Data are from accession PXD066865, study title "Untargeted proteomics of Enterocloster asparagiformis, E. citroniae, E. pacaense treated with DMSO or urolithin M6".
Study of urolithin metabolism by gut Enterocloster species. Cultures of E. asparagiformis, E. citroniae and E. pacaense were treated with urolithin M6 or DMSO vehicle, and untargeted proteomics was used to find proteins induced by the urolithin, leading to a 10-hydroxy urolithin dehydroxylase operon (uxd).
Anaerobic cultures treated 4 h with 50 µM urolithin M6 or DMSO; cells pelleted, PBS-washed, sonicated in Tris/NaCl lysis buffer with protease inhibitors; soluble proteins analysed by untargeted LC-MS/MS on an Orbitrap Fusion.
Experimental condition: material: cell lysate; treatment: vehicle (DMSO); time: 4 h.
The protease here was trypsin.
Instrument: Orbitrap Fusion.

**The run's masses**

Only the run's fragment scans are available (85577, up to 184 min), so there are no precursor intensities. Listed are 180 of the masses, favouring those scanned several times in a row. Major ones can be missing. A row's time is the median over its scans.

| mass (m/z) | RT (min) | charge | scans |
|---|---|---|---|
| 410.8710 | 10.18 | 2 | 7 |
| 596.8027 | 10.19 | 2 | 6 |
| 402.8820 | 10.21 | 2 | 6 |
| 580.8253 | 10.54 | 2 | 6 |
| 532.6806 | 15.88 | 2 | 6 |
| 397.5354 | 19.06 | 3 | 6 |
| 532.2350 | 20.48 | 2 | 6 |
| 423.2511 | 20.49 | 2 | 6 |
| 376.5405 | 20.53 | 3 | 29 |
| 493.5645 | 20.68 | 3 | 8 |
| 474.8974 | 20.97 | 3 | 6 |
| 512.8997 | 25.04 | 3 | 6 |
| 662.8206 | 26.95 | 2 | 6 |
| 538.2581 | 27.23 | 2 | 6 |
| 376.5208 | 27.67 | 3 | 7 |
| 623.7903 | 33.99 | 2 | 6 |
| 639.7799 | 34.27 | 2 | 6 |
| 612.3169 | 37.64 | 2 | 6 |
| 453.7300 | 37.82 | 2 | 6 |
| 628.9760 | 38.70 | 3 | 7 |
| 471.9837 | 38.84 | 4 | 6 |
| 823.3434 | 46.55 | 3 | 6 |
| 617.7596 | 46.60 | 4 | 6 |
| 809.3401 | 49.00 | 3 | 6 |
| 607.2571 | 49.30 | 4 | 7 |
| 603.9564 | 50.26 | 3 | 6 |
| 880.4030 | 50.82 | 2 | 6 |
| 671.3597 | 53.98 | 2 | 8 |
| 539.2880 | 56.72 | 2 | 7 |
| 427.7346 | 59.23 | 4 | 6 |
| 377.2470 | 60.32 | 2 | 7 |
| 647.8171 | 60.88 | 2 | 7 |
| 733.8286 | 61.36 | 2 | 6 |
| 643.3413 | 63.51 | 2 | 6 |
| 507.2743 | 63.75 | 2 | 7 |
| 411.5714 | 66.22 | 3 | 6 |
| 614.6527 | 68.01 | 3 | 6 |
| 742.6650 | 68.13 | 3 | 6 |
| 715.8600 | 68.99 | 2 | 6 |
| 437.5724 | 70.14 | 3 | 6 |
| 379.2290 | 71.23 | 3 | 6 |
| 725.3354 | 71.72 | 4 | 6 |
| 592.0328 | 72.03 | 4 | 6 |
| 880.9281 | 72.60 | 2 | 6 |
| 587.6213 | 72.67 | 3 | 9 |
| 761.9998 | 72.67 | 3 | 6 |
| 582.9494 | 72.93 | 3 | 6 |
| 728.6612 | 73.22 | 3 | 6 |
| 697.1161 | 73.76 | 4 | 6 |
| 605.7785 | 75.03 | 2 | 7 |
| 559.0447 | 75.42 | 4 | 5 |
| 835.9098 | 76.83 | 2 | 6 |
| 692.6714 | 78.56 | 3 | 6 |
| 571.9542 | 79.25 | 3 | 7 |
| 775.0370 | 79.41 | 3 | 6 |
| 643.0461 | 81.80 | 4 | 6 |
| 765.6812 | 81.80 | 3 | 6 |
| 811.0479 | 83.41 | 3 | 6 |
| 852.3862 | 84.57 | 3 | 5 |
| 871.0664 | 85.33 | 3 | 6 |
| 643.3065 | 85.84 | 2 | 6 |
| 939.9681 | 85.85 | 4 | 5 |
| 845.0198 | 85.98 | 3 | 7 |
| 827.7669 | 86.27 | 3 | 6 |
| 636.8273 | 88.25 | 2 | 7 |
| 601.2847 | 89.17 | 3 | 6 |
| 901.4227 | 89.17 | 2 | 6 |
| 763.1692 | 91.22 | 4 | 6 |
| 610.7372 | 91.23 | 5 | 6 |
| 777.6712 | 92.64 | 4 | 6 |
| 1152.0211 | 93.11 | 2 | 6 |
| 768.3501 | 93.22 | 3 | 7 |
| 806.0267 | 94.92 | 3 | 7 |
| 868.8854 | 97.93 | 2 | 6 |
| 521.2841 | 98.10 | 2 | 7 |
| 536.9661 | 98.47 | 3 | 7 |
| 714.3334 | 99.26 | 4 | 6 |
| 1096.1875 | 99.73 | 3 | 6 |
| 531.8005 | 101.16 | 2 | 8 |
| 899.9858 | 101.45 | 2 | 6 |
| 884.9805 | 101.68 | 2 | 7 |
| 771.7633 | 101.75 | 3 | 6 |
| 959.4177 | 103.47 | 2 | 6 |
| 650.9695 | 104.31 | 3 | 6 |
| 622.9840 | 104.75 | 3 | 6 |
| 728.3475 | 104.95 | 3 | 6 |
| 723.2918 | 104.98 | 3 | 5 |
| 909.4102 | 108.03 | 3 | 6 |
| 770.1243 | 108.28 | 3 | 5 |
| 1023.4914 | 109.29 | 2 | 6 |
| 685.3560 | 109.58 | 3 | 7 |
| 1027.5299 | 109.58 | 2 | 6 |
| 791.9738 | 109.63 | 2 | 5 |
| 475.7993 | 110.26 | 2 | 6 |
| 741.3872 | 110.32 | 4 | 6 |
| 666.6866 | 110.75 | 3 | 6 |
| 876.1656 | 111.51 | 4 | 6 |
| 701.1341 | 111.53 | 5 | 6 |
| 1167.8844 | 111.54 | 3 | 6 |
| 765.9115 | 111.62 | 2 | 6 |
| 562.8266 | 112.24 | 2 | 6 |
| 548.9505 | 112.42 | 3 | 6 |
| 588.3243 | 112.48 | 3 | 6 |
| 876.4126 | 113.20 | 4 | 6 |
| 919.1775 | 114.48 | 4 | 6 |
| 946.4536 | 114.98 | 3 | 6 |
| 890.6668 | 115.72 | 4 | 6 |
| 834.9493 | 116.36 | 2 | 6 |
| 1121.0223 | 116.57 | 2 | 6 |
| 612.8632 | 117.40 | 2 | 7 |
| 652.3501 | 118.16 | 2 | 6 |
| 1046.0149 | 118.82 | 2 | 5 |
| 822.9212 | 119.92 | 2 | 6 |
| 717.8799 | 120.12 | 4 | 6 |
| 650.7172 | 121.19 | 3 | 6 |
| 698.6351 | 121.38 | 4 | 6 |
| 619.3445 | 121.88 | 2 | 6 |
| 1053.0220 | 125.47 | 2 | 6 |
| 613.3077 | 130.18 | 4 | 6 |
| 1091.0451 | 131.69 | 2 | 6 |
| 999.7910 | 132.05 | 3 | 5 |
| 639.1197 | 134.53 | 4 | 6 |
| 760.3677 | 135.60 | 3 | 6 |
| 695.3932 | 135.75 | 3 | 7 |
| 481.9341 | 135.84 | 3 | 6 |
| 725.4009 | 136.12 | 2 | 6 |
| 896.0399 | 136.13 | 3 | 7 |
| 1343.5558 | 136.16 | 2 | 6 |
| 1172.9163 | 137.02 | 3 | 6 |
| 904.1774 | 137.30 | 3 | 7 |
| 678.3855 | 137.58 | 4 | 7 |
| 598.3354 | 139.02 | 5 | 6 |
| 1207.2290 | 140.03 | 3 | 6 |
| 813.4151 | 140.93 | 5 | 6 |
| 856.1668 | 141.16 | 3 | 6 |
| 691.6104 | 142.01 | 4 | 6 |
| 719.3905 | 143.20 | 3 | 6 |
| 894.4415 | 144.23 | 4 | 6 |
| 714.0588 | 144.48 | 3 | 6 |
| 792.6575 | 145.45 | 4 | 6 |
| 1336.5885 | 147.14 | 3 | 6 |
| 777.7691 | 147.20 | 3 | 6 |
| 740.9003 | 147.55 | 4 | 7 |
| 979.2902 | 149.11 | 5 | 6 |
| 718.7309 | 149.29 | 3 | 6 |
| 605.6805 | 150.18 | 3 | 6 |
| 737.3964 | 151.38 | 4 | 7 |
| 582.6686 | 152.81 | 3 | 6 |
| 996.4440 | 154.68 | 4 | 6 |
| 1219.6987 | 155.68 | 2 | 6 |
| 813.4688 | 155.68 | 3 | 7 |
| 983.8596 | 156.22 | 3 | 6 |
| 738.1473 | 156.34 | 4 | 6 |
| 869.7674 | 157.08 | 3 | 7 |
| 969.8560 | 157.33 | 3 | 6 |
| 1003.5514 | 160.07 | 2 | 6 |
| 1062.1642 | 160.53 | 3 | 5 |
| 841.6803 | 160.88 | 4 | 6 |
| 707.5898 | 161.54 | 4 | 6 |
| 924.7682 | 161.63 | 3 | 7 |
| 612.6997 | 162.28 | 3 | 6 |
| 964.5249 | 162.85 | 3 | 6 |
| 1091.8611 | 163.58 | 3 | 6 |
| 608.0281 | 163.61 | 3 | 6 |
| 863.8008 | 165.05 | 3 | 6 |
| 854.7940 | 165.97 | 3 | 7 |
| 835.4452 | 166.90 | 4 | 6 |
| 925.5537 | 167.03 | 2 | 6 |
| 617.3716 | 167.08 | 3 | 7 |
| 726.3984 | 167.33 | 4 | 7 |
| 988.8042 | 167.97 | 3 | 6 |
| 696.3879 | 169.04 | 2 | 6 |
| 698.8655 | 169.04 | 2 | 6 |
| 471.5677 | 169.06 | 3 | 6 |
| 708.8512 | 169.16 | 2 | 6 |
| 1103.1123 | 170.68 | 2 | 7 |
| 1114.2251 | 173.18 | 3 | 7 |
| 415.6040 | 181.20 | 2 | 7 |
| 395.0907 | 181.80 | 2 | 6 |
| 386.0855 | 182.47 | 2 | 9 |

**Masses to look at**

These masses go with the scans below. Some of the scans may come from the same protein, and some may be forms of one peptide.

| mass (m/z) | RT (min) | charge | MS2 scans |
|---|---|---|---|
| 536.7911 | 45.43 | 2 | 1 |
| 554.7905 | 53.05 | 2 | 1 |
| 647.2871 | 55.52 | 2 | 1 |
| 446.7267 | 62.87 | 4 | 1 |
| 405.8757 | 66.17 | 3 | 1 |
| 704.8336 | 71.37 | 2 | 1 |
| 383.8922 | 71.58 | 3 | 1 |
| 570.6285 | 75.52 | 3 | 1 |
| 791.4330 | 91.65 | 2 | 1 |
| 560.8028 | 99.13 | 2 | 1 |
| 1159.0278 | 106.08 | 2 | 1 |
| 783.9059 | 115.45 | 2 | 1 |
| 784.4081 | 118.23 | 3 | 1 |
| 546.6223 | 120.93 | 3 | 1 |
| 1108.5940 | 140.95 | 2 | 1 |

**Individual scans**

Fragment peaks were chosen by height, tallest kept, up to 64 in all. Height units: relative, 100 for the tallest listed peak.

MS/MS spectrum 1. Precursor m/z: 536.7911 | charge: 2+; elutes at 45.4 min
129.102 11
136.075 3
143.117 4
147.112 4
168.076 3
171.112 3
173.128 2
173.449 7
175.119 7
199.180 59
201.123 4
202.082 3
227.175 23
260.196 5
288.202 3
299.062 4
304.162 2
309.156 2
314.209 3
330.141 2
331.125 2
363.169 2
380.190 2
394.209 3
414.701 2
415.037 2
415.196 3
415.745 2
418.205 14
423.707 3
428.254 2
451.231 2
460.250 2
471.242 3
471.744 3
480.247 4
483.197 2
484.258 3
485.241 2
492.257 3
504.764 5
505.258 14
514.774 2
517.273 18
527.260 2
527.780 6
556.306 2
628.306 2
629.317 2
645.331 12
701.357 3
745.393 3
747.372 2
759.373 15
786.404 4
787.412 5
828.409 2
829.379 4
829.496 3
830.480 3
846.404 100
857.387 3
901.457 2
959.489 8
Call: LLSNQVNER
Confidence: high
Fragment annotation: 173.128 (LS-CO internal), 175.119 (y1), 199.180 (a2), 201.123 (LS internal), 202.082 (SN internal), 227.175 (b2), 304.162 (y2), 314.209 (b3), 330.141 (SNQ internal), 380.190 (y6++), 414.701 (y7-H2O++), 415.196 (y7-NH3++), 418.205 (y3), 423.707 (y7++), 428.254 (b4), 471.242 (y8-H2O++), 471.744 (y8-H2O++ 13C), 480.247 (y8++), 517.273 (y4), 527.780 (precursor-H2O++), 556.306 (b5), 628.306 (y5-NH3), 645.331 (y5), 759.373 (y6), 829.379 (y7-NH3), 846.404 (y7), 959.489 (y8)

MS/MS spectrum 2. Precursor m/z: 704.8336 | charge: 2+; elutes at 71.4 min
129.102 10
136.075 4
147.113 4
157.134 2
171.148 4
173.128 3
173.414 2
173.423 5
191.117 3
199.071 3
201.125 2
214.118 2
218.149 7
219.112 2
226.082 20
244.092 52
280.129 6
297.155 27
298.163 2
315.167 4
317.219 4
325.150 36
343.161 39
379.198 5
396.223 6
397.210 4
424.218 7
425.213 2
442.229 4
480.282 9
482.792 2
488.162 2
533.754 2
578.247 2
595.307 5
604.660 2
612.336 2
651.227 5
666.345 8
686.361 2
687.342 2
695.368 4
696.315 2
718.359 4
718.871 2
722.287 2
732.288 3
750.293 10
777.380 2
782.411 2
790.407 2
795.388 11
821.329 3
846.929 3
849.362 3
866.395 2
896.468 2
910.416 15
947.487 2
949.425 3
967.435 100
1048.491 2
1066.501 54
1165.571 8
Call: ENVVGDEADYVAK
Confidence: high
Fragment annotation: 129.102 (y1-H2O), 136.075 (Imm-Y), 147.113 (y1), 201.125 (y2-NH3), 214.118 (NV internal), 218.149 (y2), 226.082 (b2-H2O), 244.092 (b2), 315.167 (a3), 317.219 (y3), 325.150 (b3-H2O), 343.161 (b3), 424.218 (b4-H2O), 442.229 (b4), 480.282 (y4), 533.754 (y10++), 595.307 (y5), 666.345 (y6), 696.315 (precursor-NH3++), 777.380 (y7-H2O), 795.388 (y7), 910.416 (y8), 949.425 (y9-H2O), 967.435 (y9), 1048.491 (y10-H2O), 1066.501 (y10), 1165.571 (y11)

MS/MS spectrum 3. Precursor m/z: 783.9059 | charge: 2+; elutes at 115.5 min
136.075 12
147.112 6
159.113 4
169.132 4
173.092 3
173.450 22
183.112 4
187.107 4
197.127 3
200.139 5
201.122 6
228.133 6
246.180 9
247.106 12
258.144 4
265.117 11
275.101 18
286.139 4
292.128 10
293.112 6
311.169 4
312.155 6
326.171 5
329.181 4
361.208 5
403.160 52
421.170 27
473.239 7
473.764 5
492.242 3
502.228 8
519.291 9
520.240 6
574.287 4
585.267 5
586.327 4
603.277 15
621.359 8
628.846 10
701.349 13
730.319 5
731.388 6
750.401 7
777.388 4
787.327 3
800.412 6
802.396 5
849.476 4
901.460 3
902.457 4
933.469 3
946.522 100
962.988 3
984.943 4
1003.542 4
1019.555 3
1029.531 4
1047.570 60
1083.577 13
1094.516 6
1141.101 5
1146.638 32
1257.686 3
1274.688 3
Call: EYQVTPVEFIDVK
Confidence: high
Fragment annotation: 136.075 (Imm-Y), 147.112 (y1), 169.132 (PV-CO internal), 183.112 (VT-H2O internal), 197.127 (PV internal), 200.139 (QV-CO internal), 201.122 (VT internal), 228.133 (QV internal), 246.180 (y2), 265.117 (a2), 275.101 (b2-H2O), 292.128 (YQ internal), 293.112 (b2), 311.169 (QVT-H2O internal), 326.171 (PVE internal), 329.181 (QVT internal), 361.208 (y3), 403.160 (b3-H2O), 421.170 (b3), 473.239 (PVEF internal), 473.764 (y8++), 492.242 (a4), 502.228 (b4-H2O), 520.240 (b4), 603.277 (b5-H2O), 621.359 (y5), 628.846 (y11-H2O++), 701.349 (PVEFID internal), 750.401 (y6), 849.476 (y7), 946.522 (y8), 1047.570 (y9), 1146.638 (y10), 1274.688 (y11)

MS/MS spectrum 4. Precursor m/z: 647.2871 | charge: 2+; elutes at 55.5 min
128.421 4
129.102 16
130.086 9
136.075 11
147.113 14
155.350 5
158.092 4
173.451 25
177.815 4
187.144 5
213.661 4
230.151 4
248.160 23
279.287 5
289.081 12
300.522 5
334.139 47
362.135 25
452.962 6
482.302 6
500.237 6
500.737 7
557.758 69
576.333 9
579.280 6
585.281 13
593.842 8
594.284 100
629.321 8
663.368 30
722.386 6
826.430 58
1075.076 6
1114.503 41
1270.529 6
Call: (+42.01)-M(+15.99)DYYSSQITK
Confidence: fairly high
Fragment annotation: 129.102 (y1-H2O), 130.086 (y1-NH3), 136.075 (Imm-Y), 147.113 (y1), 230.151 (y2-H2O), 248.160 (y2), 576.333 (y5), 663.368 (y6), 826.430 (y7)

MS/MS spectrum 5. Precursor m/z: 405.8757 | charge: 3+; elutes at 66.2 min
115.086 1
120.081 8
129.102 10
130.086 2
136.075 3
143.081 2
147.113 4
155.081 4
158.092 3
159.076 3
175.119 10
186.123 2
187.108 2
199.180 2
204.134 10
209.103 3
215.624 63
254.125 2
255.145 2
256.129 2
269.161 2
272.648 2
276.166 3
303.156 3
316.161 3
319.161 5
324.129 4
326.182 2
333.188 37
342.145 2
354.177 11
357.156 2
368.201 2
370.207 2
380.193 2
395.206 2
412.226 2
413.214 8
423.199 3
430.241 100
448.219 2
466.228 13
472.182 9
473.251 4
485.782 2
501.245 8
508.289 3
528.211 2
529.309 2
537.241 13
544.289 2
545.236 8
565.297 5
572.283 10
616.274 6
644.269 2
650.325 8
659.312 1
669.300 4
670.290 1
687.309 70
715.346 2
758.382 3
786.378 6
Call: KADWADVPTGR
Confidence: medium
Fragment annotation: 158.092 (y1-NH3), 159.076 (TG internal), 175.119 (y1), 215.624 (y4++), 256.129 (PTG internal), 316.161 (y3-NH3), 333.188 (y3), 412.226 (y4-H2O), 413.214 (y4-NH3), 430.241 (y4), 473.251 (a4), 501.245 (b4), 529.309 (y5), 544.289 (a5), 572.283 (b5), 659.312 (a6), 669.300 (b6-H2O), 687.309 (b6), 758.382 (a7), 786.378 (b7)

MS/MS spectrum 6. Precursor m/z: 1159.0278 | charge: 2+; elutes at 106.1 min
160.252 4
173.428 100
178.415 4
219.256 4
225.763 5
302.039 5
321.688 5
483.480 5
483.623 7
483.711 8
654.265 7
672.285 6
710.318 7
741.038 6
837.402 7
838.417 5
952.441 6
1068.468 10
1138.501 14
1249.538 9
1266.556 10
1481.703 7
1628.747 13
Call: TTEDGSVFTLQADDGQNYDLK
Confidence: low
Fragment annotation: 672.285 (b7-H2O), 837.402 (y7), 952.441 (y8), 1138.501 (y10), 1249.538 (y11-NH3), 1266.556 (y11)

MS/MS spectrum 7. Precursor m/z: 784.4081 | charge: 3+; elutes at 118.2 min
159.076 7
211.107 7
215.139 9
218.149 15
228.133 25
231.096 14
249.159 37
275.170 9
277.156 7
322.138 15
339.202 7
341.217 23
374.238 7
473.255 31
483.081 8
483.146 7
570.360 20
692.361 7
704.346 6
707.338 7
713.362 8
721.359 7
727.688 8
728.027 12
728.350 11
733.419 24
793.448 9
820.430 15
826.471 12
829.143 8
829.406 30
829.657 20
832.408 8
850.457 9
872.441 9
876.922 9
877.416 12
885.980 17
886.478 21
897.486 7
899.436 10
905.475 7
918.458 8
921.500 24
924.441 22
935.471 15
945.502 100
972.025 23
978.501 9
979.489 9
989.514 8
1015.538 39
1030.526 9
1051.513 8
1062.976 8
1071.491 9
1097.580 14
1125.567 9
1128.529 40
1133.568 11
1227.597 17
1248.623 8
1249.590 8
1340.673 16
Call: TGYSTAADVLDKLAPDYPVVQK
Confidence: high
Fragment annotation: 159.076 (b2), 275.170 (y2), 322.138 (b3), 374.238 (y3), 473.255 (y8++), 570.360 (y5), 733.419 (y6), 850.457 (y15++), 885.980 (y16++), 886.478 (y16++ 13C), 921.500 (y17++), 945.502 (y8), 972.025 (y18++), 1015.538 (y19++), 1125.567 (y21++)

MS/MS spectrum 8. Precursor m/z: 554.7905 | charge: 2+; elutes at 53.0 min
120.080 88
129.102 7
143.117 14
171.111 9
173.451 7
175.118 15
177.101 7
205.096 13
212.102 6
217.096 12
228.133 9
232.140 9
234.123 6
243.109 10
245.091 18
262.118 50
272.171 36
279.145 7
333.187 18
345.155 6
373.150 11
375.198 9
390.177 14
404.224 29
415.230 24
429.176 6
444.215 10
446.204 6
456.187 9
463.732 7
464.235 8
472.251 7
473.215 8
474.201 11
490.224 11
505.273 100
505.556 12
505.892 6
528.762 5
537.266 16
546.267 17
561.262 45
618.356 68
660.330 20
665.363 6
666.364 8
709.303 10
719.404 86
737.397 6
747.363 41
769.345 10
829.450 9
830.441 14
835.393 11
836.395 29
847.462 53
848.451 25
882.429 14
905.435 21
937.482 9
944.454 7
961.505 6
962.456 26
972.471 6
Call: FNQTITATGR
Confidence: high
Fragment annotation: 120.080 (Imm-F), 175.118 (y1), 232.140 (y2), 234.123 (a2), 243.109 (NQ internal), 245.091 (b2-NH3), 262.118 (b2), 333.187 (y3), 373.150 (b3-NH3), 390.177 (b3), 404.224 (y4), 415.230 (y8-H2O++), 472.251 (y9-H2O++), 473.215 (b4-H2O), 474.201 (b4-NH3), 505.273 (y5), 618.356 (y6), 719.404 (y7), 829.450 (y8-H2O), 830.441 (y8-NH3), 847.462 (y8), 961.505 (y9)

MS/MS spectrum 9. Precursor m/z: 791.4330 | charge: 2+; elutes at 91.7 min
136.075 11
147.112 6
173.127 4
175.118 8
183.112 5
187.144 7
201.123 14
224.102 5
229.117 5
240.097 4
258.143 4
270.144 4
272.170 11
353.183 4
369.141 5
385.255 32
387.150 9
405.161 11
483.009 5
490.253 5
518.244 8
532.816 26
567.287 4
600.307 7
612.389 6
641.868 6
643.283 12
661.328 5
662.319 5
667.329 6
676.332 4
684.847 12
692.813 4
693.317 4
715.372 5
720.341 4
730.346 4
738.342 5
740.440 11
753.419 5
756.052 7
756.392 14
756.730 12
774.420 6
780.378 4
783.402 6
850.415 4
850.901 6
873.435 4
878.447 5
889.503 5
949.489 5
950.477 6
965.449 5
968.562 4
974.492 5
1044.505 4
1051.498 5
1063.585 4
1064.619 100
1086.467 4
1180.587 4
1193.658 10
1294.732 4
Call: ISSTEPNLQNIPIR
Confidence: high
Fragment annotation: 173.127 (a2), 175.118 (y1), 183.112 (b2-H2O), 201.123 (b2), 270.144 (b3-H2O), 385.255 (y3), 405.161 (SSTE internal), 490.253 (a5), 518.244 (b5), 532.816 (y9++), 567.287 (PNLQN internal), 612.389 (y5), 740.440 (y6), 1064.619 (y9), 1180.587 (b11-NH3), 1193.658 (y10)

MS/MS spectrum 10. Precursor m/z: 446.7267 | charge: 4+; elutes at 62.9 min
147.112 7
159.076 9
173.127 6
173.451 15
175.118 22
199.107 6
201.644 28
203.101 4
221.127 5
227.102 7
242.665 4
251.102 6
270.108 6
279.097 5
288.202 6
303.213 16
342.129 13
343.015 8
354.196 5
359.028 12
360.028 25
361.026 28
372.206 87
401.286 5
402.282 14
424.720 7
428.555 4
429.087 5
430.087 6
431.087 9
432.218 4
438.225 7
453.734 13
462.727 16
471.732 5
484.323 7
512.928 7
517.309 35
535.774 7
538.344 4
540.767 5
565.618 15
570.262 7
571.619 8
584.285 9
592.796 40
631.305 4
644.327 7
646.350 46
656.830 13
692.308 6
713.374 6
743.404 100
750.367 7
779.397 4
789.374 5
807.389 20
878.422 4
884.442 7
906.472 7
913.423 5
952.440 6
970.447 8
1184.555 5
Call: AGTEIKDYYPEDVKR
Confidence: high
Fragment annotation: 159.076 (GT internal), 175.118 (y1), 199.107 (PE-CO internal), 201.644 (y3++), 227.102 (PE internal), 251.102 (DY-CO internal), 279.097 (DY internal), 303.213 (y2), 342.129 (PED internal), 372.206 (y6++), 402.282 (y3), 438.225 (y10+++), 453.734 (y7++), 517.309 (y4), 571.619 (y14+++), 646.350 (y5), 656.830 (y10++), 713.374 (y11++), 743.404 (y6), 878.422 (b8), 906.472 (y7), 1184.555 (y9)

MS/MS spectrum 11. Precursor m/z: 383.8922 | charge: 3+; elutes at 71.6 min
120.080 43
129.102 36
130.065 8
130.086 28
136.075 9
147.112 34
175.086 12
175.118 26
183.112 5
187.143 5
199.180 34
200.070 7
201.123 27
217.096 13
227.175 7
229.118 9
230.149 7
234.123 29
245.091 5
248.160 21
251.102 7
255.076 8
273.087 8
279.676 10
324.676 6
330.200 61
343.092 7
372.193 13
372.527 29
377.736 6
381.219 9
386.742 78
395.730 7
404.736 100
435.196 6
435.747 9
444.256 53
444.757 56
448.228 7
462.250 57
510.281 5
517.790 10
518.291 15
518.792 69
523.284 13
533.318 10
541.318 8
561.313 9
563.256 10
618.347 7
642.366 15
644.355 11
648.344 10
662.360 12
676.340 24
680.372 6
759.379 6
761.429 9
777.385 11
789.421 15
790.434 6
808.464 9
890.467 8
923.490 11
Call: ILDYRQLTK
Confidence: high
Fragment annotation: 129.102 (y1-H2O), 130.086 (y1-NH3), 136.075 (Imm-Y), 147.112 (y1), 199.180 (a2), 227.175 (b2), 230.149 (y2-H2O), 248.160 (y2), 395.730 (y6-H2O++), 404.736 (y6++), 435.196 (DYR internal), 448.228 (YRQ internal), 462.250 (y7++), 510.281 (y8-NH3++), 518.792 (y8++), 561.313 (YRQL internal), 563.256 (DYRQ internal), 761.429 (a6), 789.421 (b6), 808.464 (y6), 923.490 (y7)

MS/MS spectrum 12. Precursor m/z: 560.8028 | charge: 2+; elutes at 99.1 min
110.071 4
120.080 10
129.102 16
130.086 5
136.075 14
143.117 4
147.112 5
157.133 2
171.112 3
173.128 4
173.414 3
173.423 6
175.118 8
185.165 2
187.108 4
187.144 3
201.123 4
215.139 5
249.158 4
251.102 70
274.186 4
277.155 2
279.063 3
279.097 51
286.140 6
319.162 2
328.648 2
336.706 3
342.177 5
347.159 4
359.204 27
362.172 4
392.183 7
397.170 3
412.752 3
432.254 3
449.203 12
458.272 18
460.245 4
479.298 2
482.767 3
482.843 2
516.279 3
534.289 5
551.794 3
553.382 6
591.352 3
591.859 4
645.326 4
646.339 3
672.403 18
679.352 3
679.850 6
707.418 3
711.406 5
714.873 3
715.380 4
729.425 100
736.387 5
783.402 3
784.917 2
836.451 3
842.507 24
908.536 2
Call: DYLGLTVPSR
Confidence: high
Fragment annotation: 136.075 (Imm-Y), 143.117 (LG-CO internal), 171.112 (LG internal), 173.128 (TV-CO internal), 175.118 (y1), 187.144 (LT-CO internal), 201.123 (TV internal), 215.139 (LT internal), 249.158 (YL-CO internal), 251.102 (a2), 277.155 (YL internal), 279.097 (b2), 336.706 (y6++), 342.177 (y3-NH3), 359.204 (y3), 392.183 (b3), 412.752 (y8-H2O++), 449.203 (b4), 458.272 (y4), 551.794 (precursor-H2O++), 645.326 (b6-H2O), 672.403 (y6), 729.425 (y7), 842.507 (y8)

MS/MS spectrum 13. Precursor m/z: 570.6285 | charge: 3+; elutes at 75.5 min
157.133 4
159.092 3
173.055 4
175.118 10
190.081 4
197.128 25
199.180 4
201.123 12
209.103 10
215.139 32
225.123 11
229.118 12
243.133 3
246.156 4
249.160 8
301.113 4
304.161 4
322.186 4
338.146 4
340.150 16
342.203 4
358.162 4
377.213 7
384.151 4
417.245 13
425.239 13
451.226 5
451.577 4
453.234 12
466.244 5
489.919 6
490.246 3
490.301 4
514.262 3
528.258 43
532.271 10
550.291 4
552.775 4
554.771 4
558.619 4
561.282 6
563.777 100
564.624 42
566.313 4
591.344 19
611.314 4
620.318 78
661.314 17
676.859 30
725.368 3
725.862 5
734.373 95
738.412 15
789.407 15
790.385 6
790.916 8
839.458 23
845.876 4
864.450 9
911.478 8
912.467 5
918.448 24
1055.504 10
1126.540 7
Call: ELDLIAHEKEDIER
Confidence: high
Fragment annotation: 175.118 (y1), 201.123 (LD-CO internal), 209.103 (AH internal), 215.139 (a2), 225.123 (b2-H2O), 229.118 (LD internal), 243.133 (b2), 304.161 (y2), 322.186 (IAH internal), 338.146 (AHE internal), 340.150 (b3-H2O), 342.203 (LDL internal), 358.162 (b3), 417.245 (y3), 451.226 (IAHE internal), 451.577 (y11+++), 453.234 (b4-H2O), 489.919 (y12+++), 514.262 (y4-H2O), 528.258 (y8++), 532.271 (y4), 554.771 (y9-H2O++), 563.777 (y9++), 564.624 (precursor-H2O+++), 566.313 (b5-H2O), 611.314 (y10-H2O++), 620.318 (y10++), 661.314 (y5), 676.859 (y11++), 725.368 (y12-H2O++), 725.862 (y12-NH3++), 734.373 (y12++), 789.407 (y6), 790.916 (y13++), 918.448 (y7), 1055.504 (y8), 1126.540 (y9)
Looks chimeric with: DGQTFTLTTR/2 at m/z 570.29, with 173.055 (b2), 301.113 (b3), 377.213 (y3), 490.301 (y4), 591.344 (y5), 738.412 (y6), 839.458 (y7)

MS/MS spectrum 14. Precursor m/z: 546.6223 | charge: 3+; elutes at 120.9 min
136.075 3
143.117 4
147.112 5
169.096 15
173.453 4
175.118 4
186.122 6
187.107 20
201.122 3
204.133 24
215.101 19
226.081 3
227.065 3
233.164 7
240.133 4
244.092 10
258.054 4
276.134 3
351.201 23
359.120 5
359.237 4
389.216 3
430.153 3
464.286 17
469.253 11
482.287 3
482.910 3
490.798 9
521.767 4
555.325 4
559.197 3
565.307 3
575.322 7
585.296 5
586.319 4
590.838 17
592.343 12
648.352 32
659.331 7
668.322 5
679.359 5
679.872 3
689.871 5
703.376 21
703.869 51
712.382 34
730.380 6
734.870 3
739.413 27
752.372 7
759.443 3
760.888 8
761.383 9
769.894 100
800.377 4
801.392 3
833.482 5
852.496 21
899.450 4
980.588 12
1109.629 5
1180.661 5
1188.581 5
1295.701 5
Call: VDQDAEKLFQLFGK
Confidence: high
Fragment annotation: 147.112 (y1), 186.122 (y2-H2O), 187.107 (a2), 204.133 (y2), 215.101 (b2), 244.092 (DQ internal), 276.134 (FQ internal), 351.201 (y3), 359.120 (DQD internal), 389.216 (LFQ internal), 430.153 (DQDA internal), 464.286 (y4), 482.287 (y8-NH3++), 490.798 (y8++), 555.325 (y9++), 575.322 (y5-NH3), 590.838 (y10++), 592.343 (y5), 648.352 (y11++), 703.376 (y12-H2O++), 703.869 (y12-NH3++), 712.382 (y12++), 739.413 (y6), 760.888 (y13-H2O++), 761.383 (y13-NH3++), 769.894 (y13++), 852.496 (y7), 899.450 (b8), 980.588 (y8), 1109.629 (y9), 1180.661 (y10), 1295.701 (y11)

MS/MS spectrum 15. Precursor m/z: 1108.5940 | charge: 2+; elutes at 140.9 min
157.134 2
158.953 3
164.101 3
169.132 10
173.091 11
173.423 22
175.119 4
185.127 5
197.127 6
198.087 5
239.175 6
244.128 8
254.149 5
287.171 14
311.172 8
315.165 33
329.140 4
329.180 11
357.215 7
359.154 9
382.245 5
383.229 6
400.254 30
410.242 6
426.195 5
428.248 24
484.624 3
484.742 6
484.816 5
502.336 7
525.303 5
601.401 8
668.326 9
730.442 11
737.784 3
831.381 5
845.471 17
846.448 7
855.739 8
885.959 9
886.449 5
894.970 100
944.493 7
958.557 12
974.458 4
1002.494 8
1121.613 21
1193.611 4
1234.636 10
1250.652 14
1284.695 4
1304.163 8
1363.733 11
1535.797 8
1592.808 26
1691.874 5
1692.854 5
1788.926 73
Call: IASGVPVGGDLEYIDEVTLLR
Confidence: high
Fragment annotation: 157.134 (a2), 169.132 (VP-CO internal), 175.119 (y1), 185.127 (b2), 197.127 (VP internal), 244.128 (SGV internal), 254.149 (b3-H2O), 311.172 (b4-H2O), 315.165 (ASGV internal), 329.180 (b4), 400.254 (a5), 410.242 (b5-H2O), 426.195 (PVGGD internal), 428.248 (b5), 502.336 (y4), 525.303 (b6), 601.401 (y5), 730.442 (y6), 845.471 (y7), 846.448 (y15++), 885.959 (y16-H2O++), 886.449 (y16-NH3++), 894.970 (y16++), 944.493 (y17++), 958.557 (y8), 1121.613 (y9), 1250.652 (y10), 1363.733 (y11), 1535.797 (y13), 1592.808 (y14), 1691.874 (y15), 1788.926 (y16)

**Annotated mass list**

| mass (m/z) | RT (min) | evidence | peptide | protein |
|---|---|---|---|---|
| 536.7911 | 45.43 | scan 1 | LLSNQVNER | Uncharacterized protein (A0AA41K4A2) |
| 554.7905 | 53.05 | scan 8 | FNQTITATGR | polA |
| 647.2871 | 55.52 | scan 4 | (+42.01)-M(+15.99)DYYSSQITK | recR |
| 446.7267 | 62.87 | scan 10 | AGTEIKDYYPEDVKR | polA |
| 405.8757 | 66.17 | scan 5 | KADWADVPTGR (uncertain) | - |
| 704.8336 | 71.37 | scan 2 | ENVVGDEADYVAK | Uncharacterized protein (A0AA41K4A2) |
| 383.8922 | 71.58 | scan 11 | ILDYRQLTK | polA |
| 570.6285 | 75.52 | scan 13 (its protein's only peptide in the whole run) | ELDLIAHEKEDIER | Polya polymerase (A0A3E2VL03) (rests on one peptide) |
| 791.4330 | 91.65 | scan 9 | ISSTEPNLQNIPIR | polA |
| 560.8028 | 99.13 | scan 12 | DYLGLTVPSR | polA |
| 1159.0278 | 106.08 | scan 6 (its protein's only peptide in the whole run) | TTEDGSVFTLQADDGQNYDLK (uncertain) | Lipoprotein (C0DB31), if the peptide is right (rests on one peptide) |
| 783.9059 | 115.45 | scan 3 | EYQVTPVEFIDVK | polA |
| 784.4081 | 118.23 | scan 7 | TGYSTAADVLDKLAPDYPVVQK | polA |
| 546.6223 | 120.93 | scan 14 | VDQDAEKLFQLFGK | Uncharacterized protein (A0AA41K4A2) |
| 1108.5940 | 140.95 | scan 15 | IASGVPVGGDLEYIDEVTLLR | recR |

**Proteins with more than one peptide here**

- Scans 1, 2 and 14: 3 peptides of Uncharacterized protein (GPL26_01495, A0AA41K4A2, Enterocloster citroniae). These scans cover residues 119-132, 208-220 and 229-237 of its 356 residues.
- Scans 3, 7, 8, 9, 10, 11 and 12: 7 peptides of DNA polymerase I (polA, A0AA41FHH5, Enterocloster citroniae). These scans cover residues 154-181, 468-477, 606-636 and 659-682 of its 928 residues.
- Scans 4 and 15: 2 peptides of Recombination protein RecR (recR, A0A3E2V8Y9, Enterocloster citroniae). These scans cover residues 1-10 and 170-190 of its 198 residues.